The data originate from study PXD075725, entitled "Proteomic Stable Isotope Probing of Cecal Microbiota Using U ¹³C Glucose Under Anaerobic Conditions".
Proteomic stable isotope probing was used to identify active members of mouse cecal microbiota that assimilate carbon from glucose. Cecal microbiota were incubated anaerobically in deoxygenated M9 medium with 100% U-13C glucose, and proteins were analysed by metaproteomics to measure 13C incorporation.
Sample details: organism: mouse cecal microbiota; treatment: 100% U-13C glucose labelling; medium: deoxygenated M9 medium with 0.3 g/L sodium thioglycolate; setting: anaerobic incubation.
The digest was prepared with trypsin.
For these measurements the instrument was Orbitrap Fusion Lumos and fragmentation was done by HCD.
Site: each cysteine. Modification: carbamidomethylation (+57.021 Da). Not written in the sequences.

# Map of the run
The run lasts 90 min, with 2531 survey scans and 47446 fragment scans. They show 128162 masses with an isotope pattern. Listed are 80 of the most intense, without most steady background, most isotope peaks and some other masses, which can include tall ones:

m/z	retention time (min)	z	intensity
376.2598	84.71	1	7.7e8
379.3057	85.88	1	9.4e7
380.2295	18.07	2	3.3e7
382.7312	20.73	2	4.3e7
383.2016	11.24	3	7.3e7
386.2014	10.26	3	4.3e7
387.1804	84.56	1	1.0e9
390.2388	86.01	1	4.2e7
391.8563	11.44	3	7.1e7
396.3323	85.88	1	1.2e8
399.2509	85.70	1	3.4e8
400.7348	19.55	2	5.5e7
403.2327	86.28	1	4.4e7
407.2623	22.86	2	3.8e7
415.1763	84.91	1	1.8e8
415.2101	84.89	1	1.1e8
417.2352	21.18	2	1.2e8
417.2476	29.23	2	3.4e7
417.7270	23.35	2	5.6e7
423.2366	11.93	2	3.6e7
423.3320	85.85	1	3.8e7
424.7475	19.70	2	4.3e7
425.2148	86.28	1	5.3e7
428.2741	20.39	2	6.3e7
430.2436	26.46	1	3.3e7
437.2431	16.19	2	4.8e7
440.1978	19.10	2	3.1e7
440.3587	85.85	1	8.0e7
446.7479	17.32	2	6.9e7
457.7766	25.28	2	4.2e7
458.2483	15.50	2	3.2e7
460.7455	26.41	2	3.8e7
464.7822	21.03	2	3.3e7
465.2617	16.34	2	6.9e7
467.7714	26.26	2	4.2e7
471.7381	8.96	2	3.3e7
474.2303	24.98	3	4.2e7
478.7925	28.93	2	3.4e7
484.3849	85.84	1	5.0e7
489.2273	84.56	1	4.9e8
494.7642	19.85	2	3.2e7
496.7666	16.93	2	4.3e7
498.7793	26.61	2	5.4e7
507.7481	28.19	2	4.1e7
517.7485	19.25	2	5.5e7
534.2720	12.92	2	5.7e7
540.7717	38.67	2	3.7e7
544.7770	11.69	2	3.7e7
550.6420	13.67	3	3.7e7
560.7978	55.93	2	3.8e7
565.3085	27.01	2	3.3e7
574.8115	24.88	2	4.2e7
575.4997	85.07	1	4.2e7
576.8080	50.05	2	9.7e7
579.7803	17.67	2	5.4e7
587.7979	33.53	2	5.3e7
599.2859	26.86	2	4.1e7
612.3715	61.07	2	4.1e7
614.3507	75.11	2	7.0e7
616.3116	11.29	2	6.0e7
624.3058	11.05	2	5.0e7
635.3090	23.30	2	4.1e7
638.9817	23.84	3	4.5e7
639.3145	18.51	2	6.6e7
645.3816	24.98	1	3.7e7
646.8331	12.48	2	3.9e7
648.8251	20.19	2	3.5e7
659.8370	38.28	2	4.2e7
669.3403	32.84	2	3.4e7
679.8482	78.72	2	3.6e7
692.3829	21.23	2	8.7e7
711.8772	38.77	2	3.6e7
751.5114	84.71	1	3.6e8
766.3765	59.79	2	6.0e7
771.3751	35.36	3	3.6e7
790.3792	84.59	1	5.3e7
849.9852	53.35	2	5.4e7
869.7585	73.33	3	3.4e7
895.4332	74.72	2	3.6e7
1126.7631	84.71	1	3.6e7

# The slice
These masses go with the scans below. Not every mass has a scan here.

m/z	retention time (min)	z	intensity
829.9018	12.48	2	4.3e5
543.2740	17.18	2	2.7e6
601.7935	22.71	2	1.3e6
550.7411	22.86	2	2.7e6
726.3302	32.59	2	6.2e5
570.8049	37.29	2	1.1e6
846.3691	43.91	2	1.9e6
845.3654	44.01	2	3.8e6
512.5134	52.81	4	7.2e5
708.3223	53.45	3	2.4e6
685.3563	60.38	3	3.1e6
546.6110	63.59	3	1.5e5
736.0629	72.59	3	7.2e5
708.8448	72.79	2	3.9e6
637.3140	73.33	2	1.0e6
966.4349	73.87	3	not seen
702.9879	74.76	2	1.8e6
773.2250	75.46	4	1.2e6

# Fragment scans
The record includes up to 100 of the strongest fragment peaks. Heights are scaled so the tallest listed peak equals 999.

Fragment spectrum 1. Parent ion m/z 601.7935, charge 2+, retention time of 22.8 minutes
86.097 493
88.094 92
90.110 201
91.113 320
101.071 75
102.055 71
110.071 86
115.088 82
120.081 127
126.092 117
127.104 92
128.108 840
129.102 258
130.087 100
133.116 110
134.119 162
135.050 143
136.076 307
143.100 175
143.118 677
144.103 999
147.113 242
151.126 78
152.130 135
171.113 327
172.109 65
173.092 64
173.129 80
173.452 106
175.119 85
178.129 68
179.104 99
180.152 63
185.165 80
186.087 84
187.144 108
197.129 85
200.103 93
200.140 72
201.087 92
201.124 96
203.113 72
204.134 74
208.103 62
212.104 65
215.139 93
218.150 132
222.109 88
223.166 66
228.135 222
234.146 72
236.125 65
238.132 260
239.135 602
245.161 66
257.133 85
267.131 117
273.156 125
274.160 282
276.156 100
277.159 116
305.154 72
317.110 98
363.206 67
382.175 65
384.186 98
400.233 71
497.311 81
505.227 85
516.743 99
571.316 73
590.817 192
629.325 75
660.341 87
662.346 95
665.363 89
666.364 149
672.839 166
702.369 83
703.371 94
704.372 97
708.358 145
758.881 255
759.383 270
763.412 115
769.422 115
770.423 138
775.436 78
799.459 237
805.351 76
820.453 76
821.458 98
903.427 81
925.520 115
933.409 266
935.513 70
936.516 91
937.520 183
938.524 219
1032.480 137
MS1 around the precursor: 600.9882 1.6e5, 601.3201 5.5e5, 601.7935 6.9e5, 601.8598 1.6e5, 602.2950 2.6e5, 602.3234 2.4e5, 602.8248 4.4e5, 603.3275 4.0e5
Peaks accounted for:
- 147.113: y1
- 204.134: y2
- 505.227: y5
- 805.351: y7
- 933.409: y9
- 1032.480: y10
- 516.743: y10++
- 171.113: b2
- 129.102: y1-H2O
- 130.087: y1-NH3
- 143.118: a2
- 102.055: immonium E
Possible identities:
1. AVVGANWGDEGK 0.90

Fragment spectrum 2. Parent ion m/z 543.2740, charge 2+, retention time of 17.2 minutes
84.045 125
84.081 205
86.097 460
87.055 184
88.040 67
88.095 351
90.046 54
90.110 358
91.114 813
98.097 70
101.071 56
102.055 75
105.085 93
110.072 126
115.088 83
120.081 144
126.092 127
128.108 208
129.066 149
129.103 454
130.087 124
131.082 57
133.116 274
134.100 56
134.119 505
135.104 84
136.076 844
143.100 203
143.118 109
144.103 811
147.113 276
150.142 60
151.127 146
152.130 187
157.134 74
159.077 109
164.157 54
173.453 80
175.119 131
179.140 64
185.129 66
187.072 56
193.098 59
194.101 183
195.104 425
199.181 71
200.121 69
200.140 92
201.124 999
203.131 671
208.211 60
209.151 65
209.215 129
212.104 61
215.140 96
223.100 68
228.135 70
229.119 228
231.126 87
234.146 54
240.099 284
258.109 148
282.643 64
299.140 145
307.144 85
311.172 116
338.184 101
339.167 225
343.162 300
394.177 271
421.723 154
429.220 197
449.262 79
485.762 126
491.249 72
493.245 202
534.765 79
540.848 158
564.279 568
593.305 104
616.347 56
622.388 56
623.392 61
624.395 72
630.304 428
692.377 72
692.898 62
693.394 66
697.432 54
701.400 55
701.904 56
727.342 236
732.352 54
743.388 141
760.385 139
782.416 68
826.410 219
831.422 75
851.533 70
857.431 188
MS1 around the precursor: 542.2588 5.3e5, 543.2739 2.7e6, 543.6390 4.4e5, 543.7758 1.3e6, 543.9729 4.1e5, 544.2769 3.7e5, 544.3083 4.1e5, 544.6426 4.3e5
Peaks accounted for:
- 147.113: y1
- 307.144: y2
- 394.177: y3
- 493.245: y4
- 630.304: y5
- 743.388: y6
- 857.431: y7
- 429.220: y7++
- 485.762: y8++
- 229.119: b2
- 343.162: b3
- 593.305: b5
- 692.377: b6
- 129.103: y1-H2O
- 130.087: y1-NH3
- 88.040: a1
- 201.124: a2
- 534.765: parent-NH3++
- 84.081: immonium K-NH3
- 86.097: immonium L/I
- 87.055: immonium N
- 110.072: immonium H
Possible identities:
1. DLNIHVSCK 0.99

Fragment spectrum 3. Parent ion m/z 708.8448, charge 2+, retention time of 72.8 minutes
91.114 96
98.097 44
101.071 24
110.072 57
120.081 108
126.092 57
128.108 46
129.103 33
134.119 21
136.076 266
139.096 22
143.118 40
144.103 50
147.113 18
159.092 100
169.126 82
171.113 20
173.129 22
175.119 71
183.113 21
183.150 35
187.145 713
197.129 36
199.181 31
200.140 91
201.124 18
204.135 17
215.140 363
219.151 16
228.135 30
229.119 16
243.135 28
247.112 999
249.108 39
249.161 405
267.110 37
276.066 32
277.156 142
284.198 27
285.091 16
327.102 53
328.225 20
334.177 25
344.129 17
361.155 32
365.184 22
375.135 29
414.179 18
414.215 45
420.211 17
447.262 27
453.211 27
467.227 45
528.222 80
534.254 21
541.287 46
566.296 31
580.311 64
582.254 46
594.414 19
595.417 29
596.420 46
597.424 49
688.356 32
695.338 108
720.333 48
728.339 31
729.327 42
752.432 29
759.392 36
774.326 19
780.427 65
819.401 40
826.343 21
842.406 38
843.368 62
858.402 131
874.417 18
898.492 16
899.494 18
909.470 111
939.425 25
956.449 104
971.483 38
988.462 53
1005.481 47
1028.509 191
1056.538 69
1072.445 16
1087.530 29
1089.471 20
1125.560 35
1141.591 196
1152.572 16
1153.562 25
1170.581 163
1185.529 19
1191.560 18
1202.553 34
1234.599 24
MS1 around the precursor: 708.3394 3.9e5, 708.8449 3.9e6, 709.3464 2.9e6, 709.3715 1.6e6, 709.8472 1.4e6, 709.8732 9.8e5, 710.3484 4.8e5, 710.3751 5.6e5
Peaks accounted for:
- 247.112: y2
- 361.155: y3
- 774.326: y6
- 1089.471: y9
- 1202.553: y10
- 215.140: b2
- 328.225: b3
- 780.427: b7
- 909.470: b8
- 1056.538: b9
- 1170.581: b10
- 344.129: y3-NH3
- 1072.445: y9-NH3
- 1185.529: y10-NH3
- 197.129: b2-H2O
- 1152.572: b10-H2O
- 1153.562: b10-NH3
- 187.145: a2
- 752.432: a7
- 173.129: int SL-CO
- 183.113: int SL-H2O
- 201.124: int SL
- 229.119: int ID
- 267.110: int HE
- 414.179: int HEF
- 453.211: int DSLH
- 467.227: int SLHE
- 528.222: int HEFN
- 110.072: immonium H
- 120.081: immonium F
Possible identities:
1. TLIDSLHEFNPM 0.99

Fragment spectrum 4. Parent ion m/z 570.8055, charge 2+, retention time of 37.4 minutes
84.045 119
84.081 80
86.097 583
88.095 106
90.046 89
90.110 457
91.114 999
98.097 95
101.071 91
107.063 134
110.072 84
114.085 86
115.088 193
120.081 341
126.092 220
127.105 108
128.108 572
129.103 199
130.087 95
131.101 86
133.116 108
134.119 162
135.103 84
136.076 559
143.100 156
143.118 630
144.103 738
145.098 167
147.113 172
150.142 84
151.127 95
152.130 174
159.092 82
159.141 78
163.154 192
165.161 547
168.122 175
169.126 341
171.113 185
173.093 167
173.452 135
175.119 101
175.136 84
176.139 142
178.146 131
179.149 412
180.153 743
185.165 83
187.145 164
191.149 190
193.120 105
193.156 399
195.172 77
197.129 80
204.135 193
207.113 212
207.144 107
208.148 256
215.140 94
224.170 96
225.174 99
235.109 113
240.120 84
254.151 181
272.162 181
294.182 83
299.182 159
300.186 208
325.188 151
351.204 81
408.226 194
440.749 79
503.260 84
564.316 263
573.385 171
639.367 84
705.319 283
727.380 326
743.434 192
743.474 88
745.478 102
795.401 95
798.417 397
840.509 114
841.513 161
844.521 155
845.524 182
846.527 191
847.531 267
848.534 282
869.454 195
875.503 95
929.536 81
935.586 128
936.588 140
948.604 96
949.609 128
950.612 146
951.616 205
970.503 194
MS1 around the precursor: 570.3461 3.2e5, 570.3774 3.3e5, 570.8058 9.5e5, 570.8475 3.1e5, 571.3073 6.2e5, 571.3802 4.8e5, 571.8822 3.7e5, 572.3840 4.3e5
Peaks accounted for:
- 147.113: y1
- 204.135: y2
- 351.204: y3
- 408.226: y4
- 564.316: y6
- 727.380: y7
- 798.417: y8
- 869.454: y9
- 970.503: y10
- 171.113: b2
- 272.162: b3
- 129.103: y1-H2O
- 130.087: y1-NH3
- 254.151: b3-H2O
- 325.188: b4-H2O
- 143.118: a2
- 84.081: immonium K-NH3
- 86.097: immonium L/I
- 120.081: immonium F
- 136.076: immonium Y
Possible identities:
1. GITAAYGVGFGK 0.99

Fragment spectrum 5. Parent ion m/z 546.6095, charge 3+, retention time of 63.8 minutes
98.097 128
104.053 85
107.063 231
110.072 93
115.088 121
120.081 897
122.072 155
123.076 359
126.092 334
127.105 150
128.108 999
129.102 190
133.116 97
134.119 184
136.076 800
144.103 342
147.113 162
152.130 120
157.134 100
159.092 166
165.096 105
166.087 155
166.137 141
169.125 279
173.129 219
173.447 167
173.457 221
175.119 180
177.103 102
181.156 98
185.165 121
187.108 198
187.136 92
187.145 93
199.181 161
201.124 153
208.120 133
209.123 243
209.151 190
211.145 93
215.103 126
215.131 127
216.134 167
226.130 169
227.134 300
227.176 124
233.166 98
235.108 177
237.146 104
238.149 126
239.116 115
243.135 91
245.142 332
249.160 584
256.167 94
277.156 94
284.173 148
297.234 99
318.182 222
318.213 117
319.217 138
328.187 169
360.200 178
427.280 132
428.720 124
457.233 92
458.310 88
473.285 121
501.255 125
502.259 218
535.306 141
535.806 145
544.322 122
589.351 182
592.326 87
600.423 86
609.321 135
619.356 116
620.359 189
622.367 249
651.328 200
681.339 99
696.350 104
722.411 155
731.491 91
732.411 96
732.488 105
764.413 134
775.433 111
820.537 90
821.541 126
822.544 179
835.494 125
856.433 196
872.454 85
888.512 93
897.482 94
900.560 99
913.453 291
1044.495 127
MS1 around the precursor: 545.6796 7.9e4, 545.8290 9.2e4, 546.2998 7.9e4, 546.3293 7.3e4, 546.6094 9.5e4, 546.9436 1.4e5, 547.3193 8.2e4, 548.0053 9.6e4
Peaks accounted for:
- 147.113: y1
- 284.173: y2
- 856.433: y8
- 428.720: y8++
- 913.453: y9
- 457.233: y9++
- 1044.495: y10
- 681.339: y13++
- 277.156: b2
- 129.102: y1-H2O
- 249.160: a2
- 318.182: int GFL
- 104.053: immonium M
- 110.072: immonium H
- 120.081: immonium F
- 136.076: immonium Y
Possible identities:
1. LYGFLMGPGGFVDHK 0.90

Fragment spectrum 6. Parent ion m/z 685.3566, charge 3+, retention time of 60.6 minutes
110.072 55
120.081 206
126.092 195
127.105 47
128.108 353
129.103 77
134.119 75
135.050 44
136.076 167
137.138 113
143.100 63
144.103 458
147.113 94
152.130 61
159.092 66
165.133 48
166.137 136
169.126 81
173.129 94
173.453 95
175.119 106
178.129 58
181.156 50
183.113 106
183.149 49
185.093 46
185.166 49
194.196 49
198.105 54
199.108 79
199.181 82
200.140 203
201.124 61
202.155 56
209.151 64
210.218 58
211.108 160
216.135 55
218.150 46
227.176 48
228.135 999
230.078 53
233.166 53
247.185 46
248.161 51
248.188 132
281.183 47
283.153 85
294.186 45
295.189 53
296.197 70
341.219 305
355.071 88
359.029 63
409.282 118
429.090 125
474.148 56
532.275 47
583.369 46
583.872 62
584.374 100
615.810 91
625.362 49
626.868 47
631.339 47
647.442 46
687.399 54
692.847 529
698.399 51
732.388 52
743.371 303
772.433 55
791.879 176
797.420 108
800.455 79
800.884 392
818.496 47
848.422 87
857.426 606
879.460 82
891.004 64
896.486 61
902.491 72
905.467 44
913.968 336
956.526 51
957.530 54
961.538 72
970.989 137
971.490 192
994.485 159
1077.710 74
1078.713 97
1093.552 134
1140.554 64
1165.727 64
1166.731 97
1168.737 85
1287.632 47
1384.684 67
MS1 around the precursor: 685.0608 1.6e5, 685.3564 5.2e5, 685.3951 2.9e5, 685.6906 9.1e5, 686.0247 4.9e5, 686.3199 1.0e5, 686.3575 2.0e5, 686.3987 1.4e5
Peaks accounted for:
- 175.119: y1
- 532.275: y4
- 631.339: y5
- 732.388: y6
- 879.460: y7
- 994.485: y8
- 1093.552: y9
- 615.810: y10++
- 1287.632: y11
- 1384.684: y12
- 692.847: y12++
- 743.371: y13++
- 800.884: y14++
- 857.426: y15++
- 913.968: y16++
- 970.989: y17++
- 228.135: b2
- 341.219: b3
- 791.879: y14-H2O++
- 848.422: y15-H2O++
- 211.108: b2-NH3
- 200.140: a2
- 173.129: int TV-CO
- 183.113: int TV-H2O
- 199.108: int TP
- 199.181: int LI-CO
- 201.124: int TV
- 227.176: int LI
- 110.072: immonium H
- 120.081: immonium F
- 971.490: y17++ 13C
Possible identities:
1. INLIDTPGHVDFTVEVER 0.50
2. INIIDTPGHVDFTVEVER 0.50

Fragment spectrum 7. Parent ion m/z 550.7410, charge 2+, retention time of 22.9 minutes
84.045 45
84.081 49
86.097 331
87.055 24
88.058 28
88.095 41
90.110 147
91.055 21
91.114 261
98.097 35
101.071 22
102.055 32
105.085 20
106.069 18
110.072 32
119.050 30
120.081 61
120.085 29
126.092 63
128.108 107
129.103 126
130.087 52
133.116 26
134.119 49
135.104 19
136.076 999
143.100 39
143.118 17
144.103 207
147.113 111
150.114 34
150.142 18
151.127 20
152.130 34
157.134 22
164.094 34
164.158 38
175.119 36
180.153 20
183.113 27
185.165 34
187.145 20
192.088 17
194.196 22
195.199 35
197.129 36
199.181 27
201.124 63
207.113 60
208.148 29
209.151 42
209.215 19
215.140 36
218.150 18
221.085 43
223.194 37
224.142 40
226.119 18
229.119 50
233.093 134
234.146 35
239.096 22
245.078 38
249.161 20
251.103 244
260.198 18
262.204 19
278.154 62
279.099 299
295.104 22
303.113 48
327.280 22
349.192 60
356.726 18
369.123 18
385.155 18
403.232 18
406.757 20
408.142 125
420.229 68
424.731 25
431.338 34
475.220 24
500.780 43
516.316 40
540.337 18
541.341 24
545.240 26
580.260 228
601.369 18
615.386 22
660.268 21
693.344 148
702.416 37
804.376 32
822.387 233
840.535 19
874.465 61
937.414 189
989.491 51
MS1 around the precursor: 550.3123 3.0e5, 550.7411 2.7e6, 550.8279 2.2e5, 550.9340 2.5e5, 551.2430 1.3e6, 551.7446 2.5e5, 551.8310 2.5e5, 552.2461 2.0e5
Peaks accounted for:
- 147.113: y1
- 278.154: y2
- 349.192: y3
- 420.229: y4
- 580.260: y5
- 693.344: y6
- 822.387: y7
- 937.414: y8
- 279.099: b2
- 408.142: b3
- 129.103: y1-H2O
- 130.087: y1-NH3
- 804.376: y7-H2O
- 251.103: a2
- 245.078: int DE
- 303.113: int CAA
- 84.045: immonium E-H2O
- 84.081: immonium K-NH3
- 86.097: immonium L/I
- 102.055: immonium E
- 136.076: immonium Y
Possible identities:
1. YDEICAAMK 0.70

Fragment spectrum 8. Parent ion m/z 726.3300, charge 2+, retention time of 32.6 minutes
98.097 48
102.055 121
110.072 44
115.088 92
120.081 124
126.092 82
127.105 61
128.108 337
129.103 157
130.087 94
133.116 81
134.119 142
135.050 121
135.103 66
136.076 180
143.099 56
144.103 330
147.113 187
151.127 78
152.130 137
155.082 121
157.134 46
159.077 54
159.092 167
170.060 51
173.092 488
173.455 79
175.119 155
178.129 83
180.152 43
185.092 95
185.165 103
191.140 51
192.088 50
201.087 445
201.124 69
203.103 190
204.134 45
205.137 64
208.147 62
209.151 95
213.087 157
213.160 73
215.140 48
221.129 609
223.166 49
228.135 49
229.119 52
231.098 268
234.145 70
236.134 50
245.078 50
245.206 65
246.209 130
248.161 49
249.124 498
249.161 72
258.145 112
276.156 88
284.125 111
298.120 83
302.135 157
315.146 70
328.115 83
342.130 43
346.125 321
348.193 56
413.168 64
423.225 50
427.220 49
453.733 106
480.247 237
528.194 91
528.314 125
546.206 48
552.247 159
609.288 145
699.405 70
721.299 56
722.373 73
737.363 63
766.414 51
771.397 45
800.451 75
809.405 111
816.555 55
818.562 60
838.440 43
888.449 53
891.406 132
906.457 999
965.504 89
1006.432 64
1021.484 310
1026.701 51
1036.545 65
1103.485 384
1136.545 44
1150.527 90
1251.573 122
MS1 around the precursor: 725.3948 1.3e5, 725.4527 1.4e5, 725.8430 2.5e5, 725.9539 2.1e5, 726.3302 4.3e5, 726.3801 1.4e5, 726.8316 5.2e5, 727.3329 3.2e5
Peaks accounted for:
- 147.113: y1
- 276.156: y2
- 423.225: y3
- 480.247: y4
- 609.288: y5
- 722.373: y6
- 809.405: y7
- 906.457: y8
- 453.733: y8++
- 1021.484: y9
- 1150.527: y10
- 1251.573: y11
- 201.087: b2
- 302.135: b3
- 546.206: b5
- 129.103: y1-H2O
- 130.087: y1-NH3
- 258.145: y2-H2O
- 888.449: y8-H2O
- 284.125: b3-H2O
- 413.168: b4-H2O
- 528.194: b5-H2O
- 173.092: a2
- 328.115: int TED-H2O
- 342.130: int EDP
- 346.125: int TED
- 427.220: int PSLE
- 102.055: immonium E
- 120.081: immonium F
Possible identities:
1. AETEDPSLEGFEK 0.99

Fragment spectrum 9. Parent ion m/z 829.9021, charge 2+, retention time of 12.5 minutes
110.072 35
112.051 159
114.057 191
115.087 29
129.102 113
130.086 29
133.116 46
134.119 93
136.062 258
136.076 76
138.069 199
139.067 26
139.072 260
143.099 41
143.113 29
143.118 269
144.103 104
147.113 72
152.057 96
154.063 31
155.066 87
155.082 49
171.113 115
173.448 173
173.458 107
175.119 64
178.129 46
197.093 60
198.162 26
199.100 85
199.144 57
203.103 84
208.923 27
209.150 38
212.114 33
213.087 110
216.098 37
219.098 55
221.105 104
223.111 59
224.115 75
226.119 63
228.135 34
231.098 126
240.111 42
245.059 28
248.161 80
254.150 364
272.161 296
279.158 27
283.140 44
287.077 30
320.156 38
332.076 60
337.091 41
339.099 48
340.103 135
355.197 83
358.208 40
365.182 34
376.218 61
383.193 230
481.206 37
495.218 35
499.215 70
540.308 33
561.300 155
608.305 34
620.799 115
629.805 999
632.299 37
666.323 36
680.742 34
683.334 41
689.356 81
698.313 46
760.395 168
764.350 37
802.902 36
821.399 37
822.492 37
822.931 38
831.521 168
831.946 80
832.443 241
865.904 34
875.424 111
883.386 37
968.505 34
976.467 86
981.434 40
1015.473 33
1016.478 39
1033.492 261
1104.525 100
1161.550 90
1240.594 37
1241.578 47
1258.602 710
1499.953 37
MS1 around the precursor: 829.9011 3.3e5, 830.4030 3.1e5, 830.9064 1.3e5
Peaks accounted for:
- 147.113: y1
- 248.161: y2
- 376.218: y3
- 561.300: y5
- 689.356: y6
- 760.395: y7
- 875.424: y8
- 976.467: y9
- 1033.492: y10
- 1104.525: y11
- 1161.550: y12
- 1258.602: y13
- 629.805: y13++
- 171.113: b2
- 272.161: b3
- 683.334: b8
- 129.102: y1-H2O
- 130.086: y1-NH3
- 358.208: y3-H2O
- 1015.473: y10-H2O
- 1240.594: y13-H2O
- 1241.578: y13-NH3
- 620.799: y13-H2O++
- 254.150: b3-H2O
- 383.193: b4-H2O
- 608.305: b7-H2O
- 143.118: a2
- 155.082: int PG
- 203.103: int TE-CO
- 213.087: int TE-H2O
- 226.119: int PGA
- 231.098: int TE
- 283.140: int PGAG
- 499.215: int PGAGTD
- 1016.478: y10-H2O 13C
Possible identities:
1. GLTEPGAGTDAQGQQTK 0.99

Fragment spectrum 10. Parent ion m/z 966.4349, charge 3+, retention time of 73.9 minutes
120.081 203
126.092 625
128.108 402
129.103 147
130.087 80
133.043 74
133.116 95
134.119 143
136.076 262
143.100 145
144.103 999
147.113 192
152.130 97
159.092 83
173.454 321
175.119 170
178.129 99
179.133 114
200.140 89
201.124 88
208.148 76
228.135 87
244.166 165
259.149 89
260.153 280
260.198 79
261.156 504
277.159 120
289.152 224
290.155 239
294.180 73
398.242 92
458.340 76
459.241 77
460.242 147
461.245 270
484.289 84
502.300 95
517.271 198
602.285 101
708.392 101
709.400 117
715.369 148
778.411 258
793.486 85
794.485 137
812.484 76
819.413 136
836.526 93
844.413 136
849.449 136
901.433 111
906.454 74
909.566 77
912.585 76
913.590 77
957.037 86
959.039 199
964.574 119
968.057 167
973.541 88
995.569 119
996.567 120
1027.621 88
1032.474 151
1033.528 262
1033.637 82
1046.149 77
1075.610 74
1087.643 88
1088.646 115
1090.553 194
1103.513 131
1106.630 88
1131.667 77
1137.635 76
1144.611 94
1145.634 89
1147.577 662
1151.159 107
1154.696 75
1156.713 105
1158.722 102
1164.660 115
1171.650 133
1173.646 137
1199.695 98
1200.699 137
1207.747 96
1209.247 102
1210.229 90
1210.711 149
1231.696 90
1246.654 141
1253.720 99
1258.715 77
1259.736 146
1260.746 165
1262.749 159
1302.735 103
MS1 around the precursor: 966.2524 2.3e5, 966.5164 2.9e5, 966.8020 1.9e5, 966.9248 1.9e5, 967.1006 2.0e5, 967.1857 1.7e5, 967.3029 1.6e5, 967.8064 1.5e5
Peaks accounted for:
- 147.113: y1
- 260.198: y2
- 778.411: y6
- 849.449: y7
- 1033.528: y9
- 517.271: y9++
- 1090.553: y10
- 1147.577: y11
- 1246.654: y12
- 602.285: b5
- 715.369: b6
- 844.413: b7
- 901.433: b8
- 1032.474: b9
- 1103.513: b10
- 129.103: y1-H2O
- 130.087: y1-NH3
- 120.081: immonium F
- 133.043: immonium C(cam)
Possible identities:
1. LPEDFIEGMACNGGCVGGPSAFQDQIK 0.99

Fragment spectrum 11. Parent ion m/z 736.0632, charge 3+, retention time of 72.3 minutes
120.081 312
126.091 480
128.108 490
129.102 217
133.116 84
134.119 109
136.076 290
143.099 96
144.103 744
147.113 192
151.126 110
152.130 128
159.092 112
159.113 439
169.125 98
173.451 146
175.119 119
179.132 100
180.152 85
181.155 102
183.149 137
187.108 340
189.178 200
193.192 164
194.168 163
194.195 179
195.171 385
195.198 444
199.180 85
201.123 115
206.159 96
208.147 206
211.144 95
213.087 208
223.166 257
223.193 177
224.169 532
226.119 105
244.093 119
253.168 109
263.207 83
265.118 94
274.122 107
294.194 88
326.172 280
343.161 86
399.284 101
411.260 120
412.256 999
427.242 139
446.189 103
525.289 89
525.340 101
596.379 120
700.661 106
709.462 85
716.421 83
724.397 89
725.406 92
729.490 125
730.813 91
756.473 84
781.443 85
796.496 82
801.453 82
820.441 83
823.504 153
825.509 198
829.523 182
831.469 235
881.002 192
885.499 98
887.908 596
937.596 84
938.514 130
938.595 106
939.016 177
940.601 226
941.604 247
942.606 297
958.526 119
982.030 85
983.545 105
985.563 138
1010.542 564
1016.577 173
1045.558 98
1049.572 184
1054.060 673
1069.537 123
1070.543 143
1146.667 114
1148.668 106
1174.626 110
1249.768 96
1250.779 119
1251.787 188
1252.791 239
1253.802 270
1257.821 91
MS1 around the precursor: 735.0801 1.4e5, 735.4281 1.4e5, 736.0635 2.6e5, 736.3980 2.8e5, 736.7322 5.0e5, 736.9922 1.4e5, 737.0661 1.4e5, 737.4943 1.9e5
Peaks accounted for:
- 147.113: y1
- 412.256: y4
- 525.340: y5
- 596.379: y6
- 709.462: y7
- 796.496: y8
- 724.397: y13++
- 831.469: y15++
- 881.002: y16++
- 938.514: y17++
- 982.030: y18++
- 1010.542: y19++
- 1054.060: y20++
- 187.108: b2
- 446.189: b5
- 129.102: y1-H2O
- 201.123: y2-NH3
- 226.119: b3-H2O
- 159.113: a2
- 120.081: immonium F
- 939.016: y17++ 13C
Possible identities:
1. VSGSDVTLNFDKFSIALPPAK 0.99

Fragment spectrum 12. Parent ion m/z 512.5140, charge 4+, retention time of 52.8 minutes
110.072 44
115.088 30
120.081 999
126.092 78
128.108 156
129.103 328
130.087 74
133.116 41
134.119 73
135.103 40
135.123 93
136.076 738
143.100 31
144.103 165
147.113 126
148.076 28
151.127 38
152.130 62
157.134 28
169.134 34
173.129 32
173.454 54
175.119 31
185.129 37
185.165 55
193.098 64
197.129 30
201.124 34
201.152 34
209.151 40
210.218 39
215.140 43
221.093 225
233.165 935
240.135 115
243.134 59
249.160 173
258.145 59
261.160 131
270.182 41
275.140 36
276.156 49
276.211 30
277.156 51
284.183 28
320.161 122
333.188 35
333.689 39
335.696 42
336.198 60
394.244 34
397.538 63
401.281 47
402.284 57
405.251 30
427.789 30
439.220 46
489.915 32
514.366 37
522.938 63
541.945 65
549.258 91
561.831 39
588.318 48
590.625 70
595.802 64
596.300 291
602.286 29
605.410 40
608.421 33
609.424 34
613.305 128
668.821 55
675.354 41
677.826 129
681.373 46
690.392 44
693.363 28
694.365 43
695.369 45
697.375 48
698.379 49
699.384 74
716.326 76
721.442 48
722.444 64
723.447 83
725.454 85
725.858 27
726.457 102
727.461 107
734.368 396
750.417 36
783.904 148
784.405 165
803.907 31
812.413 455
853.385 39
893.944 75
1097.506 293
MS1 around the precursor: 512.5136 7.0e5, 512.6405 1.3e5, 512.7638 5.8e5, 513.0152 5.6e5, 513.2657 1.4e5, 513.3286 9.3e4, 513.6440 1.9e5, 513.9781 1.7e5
Peaks accounted for:
- 147.113: y1
- 276.156: y2
- 439.220: y3
- 602.286: y4
- 716.326: y5
- 853.385: y6
- 1097.506: y8
- 549.258: y8++
- 613.305: y9++
- 677.826: y10++
- 734.368: y11++
- 489.915: y11+++
- 783.904: y12++
- 522.938: y12+++
- 812.413: y13++
- 541.945: y13+++
- 893.944: y14++
- 596.300: y14+++
- 261.160: b2
- 129.103: y1-H2O
- 130.087: y1-NH3
- 258.145: y2-H2O
- 668.821: y10-H2O++
- 725.858: y11-NH3++
- 803.907: y13-NH3++
- 233.165: a2
- 193.098: int YG-CO
- 215.140: int LE-CO
- 221.093: int YG
- 243.134: int LE
- 249.160: int IY-CO
- 270.182: int GVL
- 277.156: int IY
- 320.161: int YGV
- 110.072: immonium H
- 120.081: immonium F
- 136.076: immonium Y
- 784.405: y12++ 13C
Possible identities:
1. FIYGVLEKPFHNYYEK 0.99

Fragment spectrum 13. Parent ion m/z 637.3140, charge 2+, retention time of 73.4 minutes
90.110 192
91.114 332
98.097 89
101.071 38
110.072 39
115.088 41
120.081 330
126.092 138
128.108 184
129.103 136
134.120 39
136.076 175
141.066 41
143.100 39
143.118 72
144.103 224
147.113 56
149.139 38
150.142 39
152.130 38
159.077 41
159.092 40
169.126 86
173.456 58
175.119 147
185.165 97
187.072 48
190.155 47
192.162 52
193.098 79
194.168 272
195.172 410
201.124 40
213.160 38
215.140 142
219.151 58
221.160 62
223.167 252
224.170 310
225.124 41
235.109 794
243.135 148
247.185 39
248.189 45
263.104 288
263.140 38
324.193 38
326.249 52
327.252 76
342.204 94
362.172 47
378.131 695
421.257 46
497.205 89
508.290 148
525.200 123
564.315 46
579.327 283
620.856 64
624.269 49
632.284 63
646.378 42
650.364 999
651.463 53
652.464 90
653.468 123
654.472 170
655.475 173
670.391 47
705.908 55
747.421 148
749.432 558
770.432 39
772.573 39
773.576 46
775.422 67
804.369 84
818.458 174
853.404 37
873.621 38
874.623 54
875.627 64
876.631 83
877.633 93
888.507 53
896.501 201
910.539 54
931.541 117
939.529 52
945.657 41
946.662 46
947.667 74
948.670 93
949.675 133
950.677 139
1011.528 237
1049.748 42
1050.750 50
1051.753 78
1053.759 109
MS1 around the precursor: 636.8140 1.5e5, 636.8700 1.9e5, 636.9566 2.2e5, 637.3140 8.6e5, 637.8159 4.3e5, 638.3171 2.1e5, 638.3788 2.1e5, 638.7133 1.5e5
Peaks accounted for:
- 175.119: y1
- 421.257: y3
- 508.290: y4
- 579.327: y5
- 650.364: y6
- 749.432: y7
- 896.501: y8
- 1011.528: y9
- 263.104: b2
- 378.131: b3
- 525.200: b4
- 624.269: b5
- 235.109: a2
- 497.205: a4
- 362.172: int DFV
- 120.081: immonium F
Possible identities:
1. DFDFVAASFVR 0.99

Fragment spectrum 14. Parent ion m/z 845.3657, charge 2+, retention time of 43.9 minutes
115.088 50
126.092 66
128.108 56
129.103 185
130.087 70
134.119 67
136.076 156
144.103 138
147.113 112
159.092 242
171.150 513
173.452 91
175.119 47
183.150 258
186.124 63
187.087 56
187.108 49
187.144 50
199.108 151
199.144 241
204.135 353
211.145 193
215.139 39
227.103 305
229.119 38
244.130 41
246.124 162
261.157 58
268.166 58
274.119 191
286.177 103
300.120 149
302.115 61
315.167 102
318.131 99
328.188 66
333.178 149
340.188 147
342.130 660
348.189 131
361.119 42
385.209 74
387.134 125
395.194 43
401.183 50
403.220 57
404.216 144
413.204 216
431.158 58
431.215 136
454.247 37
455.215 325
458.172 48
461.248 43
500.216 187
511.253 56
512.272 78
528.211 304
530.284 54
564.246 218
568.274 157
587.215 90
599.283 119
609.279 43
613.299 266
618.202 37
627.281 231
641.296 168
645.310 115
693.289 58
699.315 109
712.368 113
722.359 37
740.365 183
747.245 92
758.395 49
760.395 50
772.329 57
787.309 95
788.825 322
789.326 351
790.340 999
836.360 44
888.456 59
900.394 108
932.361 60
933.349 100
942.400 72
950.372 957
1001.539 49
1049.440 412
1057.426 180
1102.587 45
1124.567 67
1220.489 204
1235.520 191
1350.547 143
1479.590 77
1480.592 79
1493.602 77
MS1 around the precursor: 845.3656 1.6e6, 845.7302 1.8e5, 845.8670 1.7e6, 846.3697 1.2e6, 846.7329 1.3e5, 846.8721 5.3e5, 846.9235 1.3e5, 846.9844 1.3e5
Peaks accounted for:
- 147.113: y1
- 204.135: y2
- 333.178: y3
- 404.216: y4
- 564.246: y5
- 693.289: y6
- 790.340: y7
- 950.372: y8
- 1049.440: y9
- 1235.520: y10
- 1350.547: y11
- 1479.590: y12
- 788.825: y13++
- 211.145: b2
- 340.188: b3
- 455.215: b4
- 641.296: b5
- 740.365: b6
- 900.394: b7
- 129.103: y1-H2O
- 130.087: y1-NH3
- 186.124: y2-H2O
- 187.108: y2-NH3
- 315.167: y3-H2O
- 772.329: y7-H2O
- 932.361: y8-H2O
- 933.349: y8-NH3
- 722.359: b6-H2O
- 183.150: a2
- 613.299: a5
- 712.368: a6
- 836.360: parent-H2O++
- 199.108: int PE-CO
- 227.103: int PE
- 274.119: int DW-CO
- 302.115: int DW
- 342.130: int PED
- 361.119: int ECA
- 387.134: int CPE
- 401.183: int DWV
- 431.158: int EDW
- 458.172: int PECA
- 528.211: int PEDW
- 587.215: int PECAE
- 627.281: int PEDWV
- 787.309: int PEDWVC
- 159.092: immonium W
- 789.326: y13++ 13C
- 1480.592: y12 13C
Possible identities:
1. LPEDWVCPECAEGK 0.99

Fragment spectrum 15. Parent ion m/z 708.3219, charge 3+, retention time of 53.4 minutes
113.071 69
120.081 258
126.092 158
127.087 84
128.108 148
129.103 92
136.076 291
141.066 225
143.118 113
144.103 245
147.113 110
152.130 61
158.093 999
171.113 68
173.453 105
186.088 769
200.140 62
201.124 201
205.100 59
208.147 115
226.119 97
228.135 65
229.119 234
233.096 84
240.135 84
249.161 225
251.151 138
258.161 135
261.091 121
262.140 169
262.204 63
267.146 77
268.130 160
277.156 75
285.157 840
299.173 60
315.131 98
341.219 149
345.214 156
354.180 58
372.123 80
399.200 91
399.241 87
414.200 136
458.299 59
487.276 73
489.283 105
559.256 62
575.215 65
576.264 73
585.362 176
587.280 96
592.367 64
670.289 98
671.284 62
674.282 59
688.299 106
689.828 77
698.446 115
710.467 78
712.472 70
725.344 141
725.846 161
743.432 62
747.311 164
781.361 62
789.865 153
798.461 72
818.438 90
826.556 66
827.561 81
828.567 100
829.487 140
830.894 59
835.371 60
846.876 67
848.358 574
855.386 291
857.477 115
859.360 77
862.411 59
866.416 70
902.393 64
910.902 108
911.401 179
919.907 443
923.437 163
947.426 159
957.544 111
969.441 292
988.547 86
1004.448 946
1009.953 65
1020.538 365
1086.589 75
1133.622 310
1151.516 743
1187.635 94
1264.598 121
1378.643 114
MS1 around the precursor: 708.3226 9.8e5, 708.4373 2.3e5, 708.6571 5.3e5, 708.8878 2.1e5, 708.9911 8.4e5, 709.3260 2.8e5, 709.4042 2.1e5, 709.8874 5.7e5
Peaks accounted for:
- 147.113: y1
- 262.140: y2
- 399.200: y3
- 587.280: y5
- 747.311: y6
- 848.358: y7
- 947.426: y8
- 1004.448: y9
- 1151.516: y10
- 576.264: y10++
- 1264.598: y11
- 1378.643: y12
- 689.828: y12++
- 725.344: y13++
- 789.865: y14++
- 855.386: y15++
- 919.907: y16++
- 969.441: y17++
- 186.088: b2
- 285.157: b3
- 414.200: b4
- 674.282: b6
- 859.360: b8
- 129.103: y1-H2O
- 846.876: y15-NH3++
- 910.902: y16-H2O++
- 911.401: y16-NH3++
- 267.146: b3-H2O
- 268.130: b3-NH3
- 158.093: a2
- 143.118: int AV-CO
- 171.113: int AV
- 200.140: int NL-CO
- 201.124: int VT
- 228.135: int NL
- 229.119: int VE
- 233.096: int EM-CO
- 261.091: int EM
- 299.173: int ANL
- 315.131: int EAN
- 120.081: immonium F
- 725.846: y13++ 13C
Possible identities:
1. NAVEMEANLFGVTCSTHDK 0.99

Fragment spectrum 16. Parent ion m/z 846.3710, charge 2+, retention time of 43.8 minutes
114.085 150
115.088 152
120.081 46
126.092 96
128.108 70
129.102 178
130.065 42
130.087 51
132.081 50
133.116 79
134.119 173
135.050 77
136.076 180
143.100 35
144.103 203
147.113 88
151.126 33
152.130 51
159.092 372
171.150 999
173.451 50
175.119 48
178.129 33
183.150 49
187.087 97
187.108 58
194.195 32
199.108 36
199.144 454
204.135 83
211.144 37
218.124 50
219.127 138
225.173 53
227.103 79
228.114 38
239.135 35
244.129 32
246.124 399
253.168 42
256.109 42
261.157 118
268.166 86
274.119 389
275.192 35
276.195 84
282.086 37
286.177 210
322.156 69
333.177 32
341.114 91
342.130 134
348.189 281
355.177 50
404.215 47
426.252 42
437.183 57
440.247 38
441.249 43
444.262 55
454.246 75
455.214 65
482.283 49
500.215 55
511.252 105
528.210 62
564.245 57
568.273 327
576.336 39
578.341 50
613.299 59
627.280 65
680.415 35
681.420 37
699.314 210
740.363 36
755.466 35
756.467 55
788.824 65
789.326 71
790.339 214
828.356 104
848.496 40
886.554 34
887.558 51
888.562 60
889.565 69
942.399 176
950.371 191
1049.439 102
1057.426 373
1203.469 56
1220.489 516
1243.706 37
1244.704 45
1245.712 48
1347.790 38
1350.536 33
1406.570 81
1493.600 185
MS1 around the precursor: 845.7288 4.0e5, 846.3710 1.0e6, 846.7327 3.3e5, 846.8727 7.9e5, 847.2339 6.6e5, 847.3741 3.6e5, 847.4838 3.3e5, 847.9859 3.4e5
Peaks accounted for:
- 147.113: y1
- 204.135: y2
- 333.177: y3
- 404.215: y4
- 564.245: y5
- 790.339: y7
- 950.371: y8
- 1049.439: y9
- 1350.536: y11
- 788.824: y13++
- 211.144: b2
- 455.214: b4
- 740.363: b6
- 129.102: y1-H2O
- 130.087: y1-NH3
- 187.108: y2-NH3
- 183.150: a2
- 159.092: immonium W
- 789.326: y13++ 13C
Possible identities:
1. LPEDWVCPECAEGK picked at isotope +2 0.90

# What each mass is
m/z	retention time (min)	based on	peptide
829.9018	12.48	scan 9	GLTEPGAGTDAQGQQTK
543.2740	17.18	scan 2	DLNIHVSCK
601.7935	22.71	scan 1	AVVGANWGDEGK
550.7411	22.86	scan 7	YDEICAAMK (uncertain)
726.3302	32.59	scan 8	AETEDPSLEGFEK
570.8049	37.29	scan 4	GITAAYGVGFGK
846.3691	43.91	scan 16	LPEDWVCPECAEGK picked at isotope +2
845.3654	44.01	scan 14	LPEDWVCPECAEGK
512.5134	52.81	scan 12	FIYGVLEKPFHNYYEK
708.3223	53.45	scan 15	NAVEMEANLFGVTCSTHDK
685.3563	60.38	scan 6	INLIDTPGHVDFTVEVER (I or L uncertain)
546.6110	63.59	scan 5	LYGFLMGPGGFVDHK
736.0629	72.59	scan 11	VSGSDVTLNFDKFSIALPPAK
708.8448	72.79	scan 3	TLIDSLHEFNPM
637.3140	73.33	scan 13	DFDFVAASFVR
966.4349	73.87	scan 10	LPEDFIEGMACNGGCVGGPSAFQDQIK
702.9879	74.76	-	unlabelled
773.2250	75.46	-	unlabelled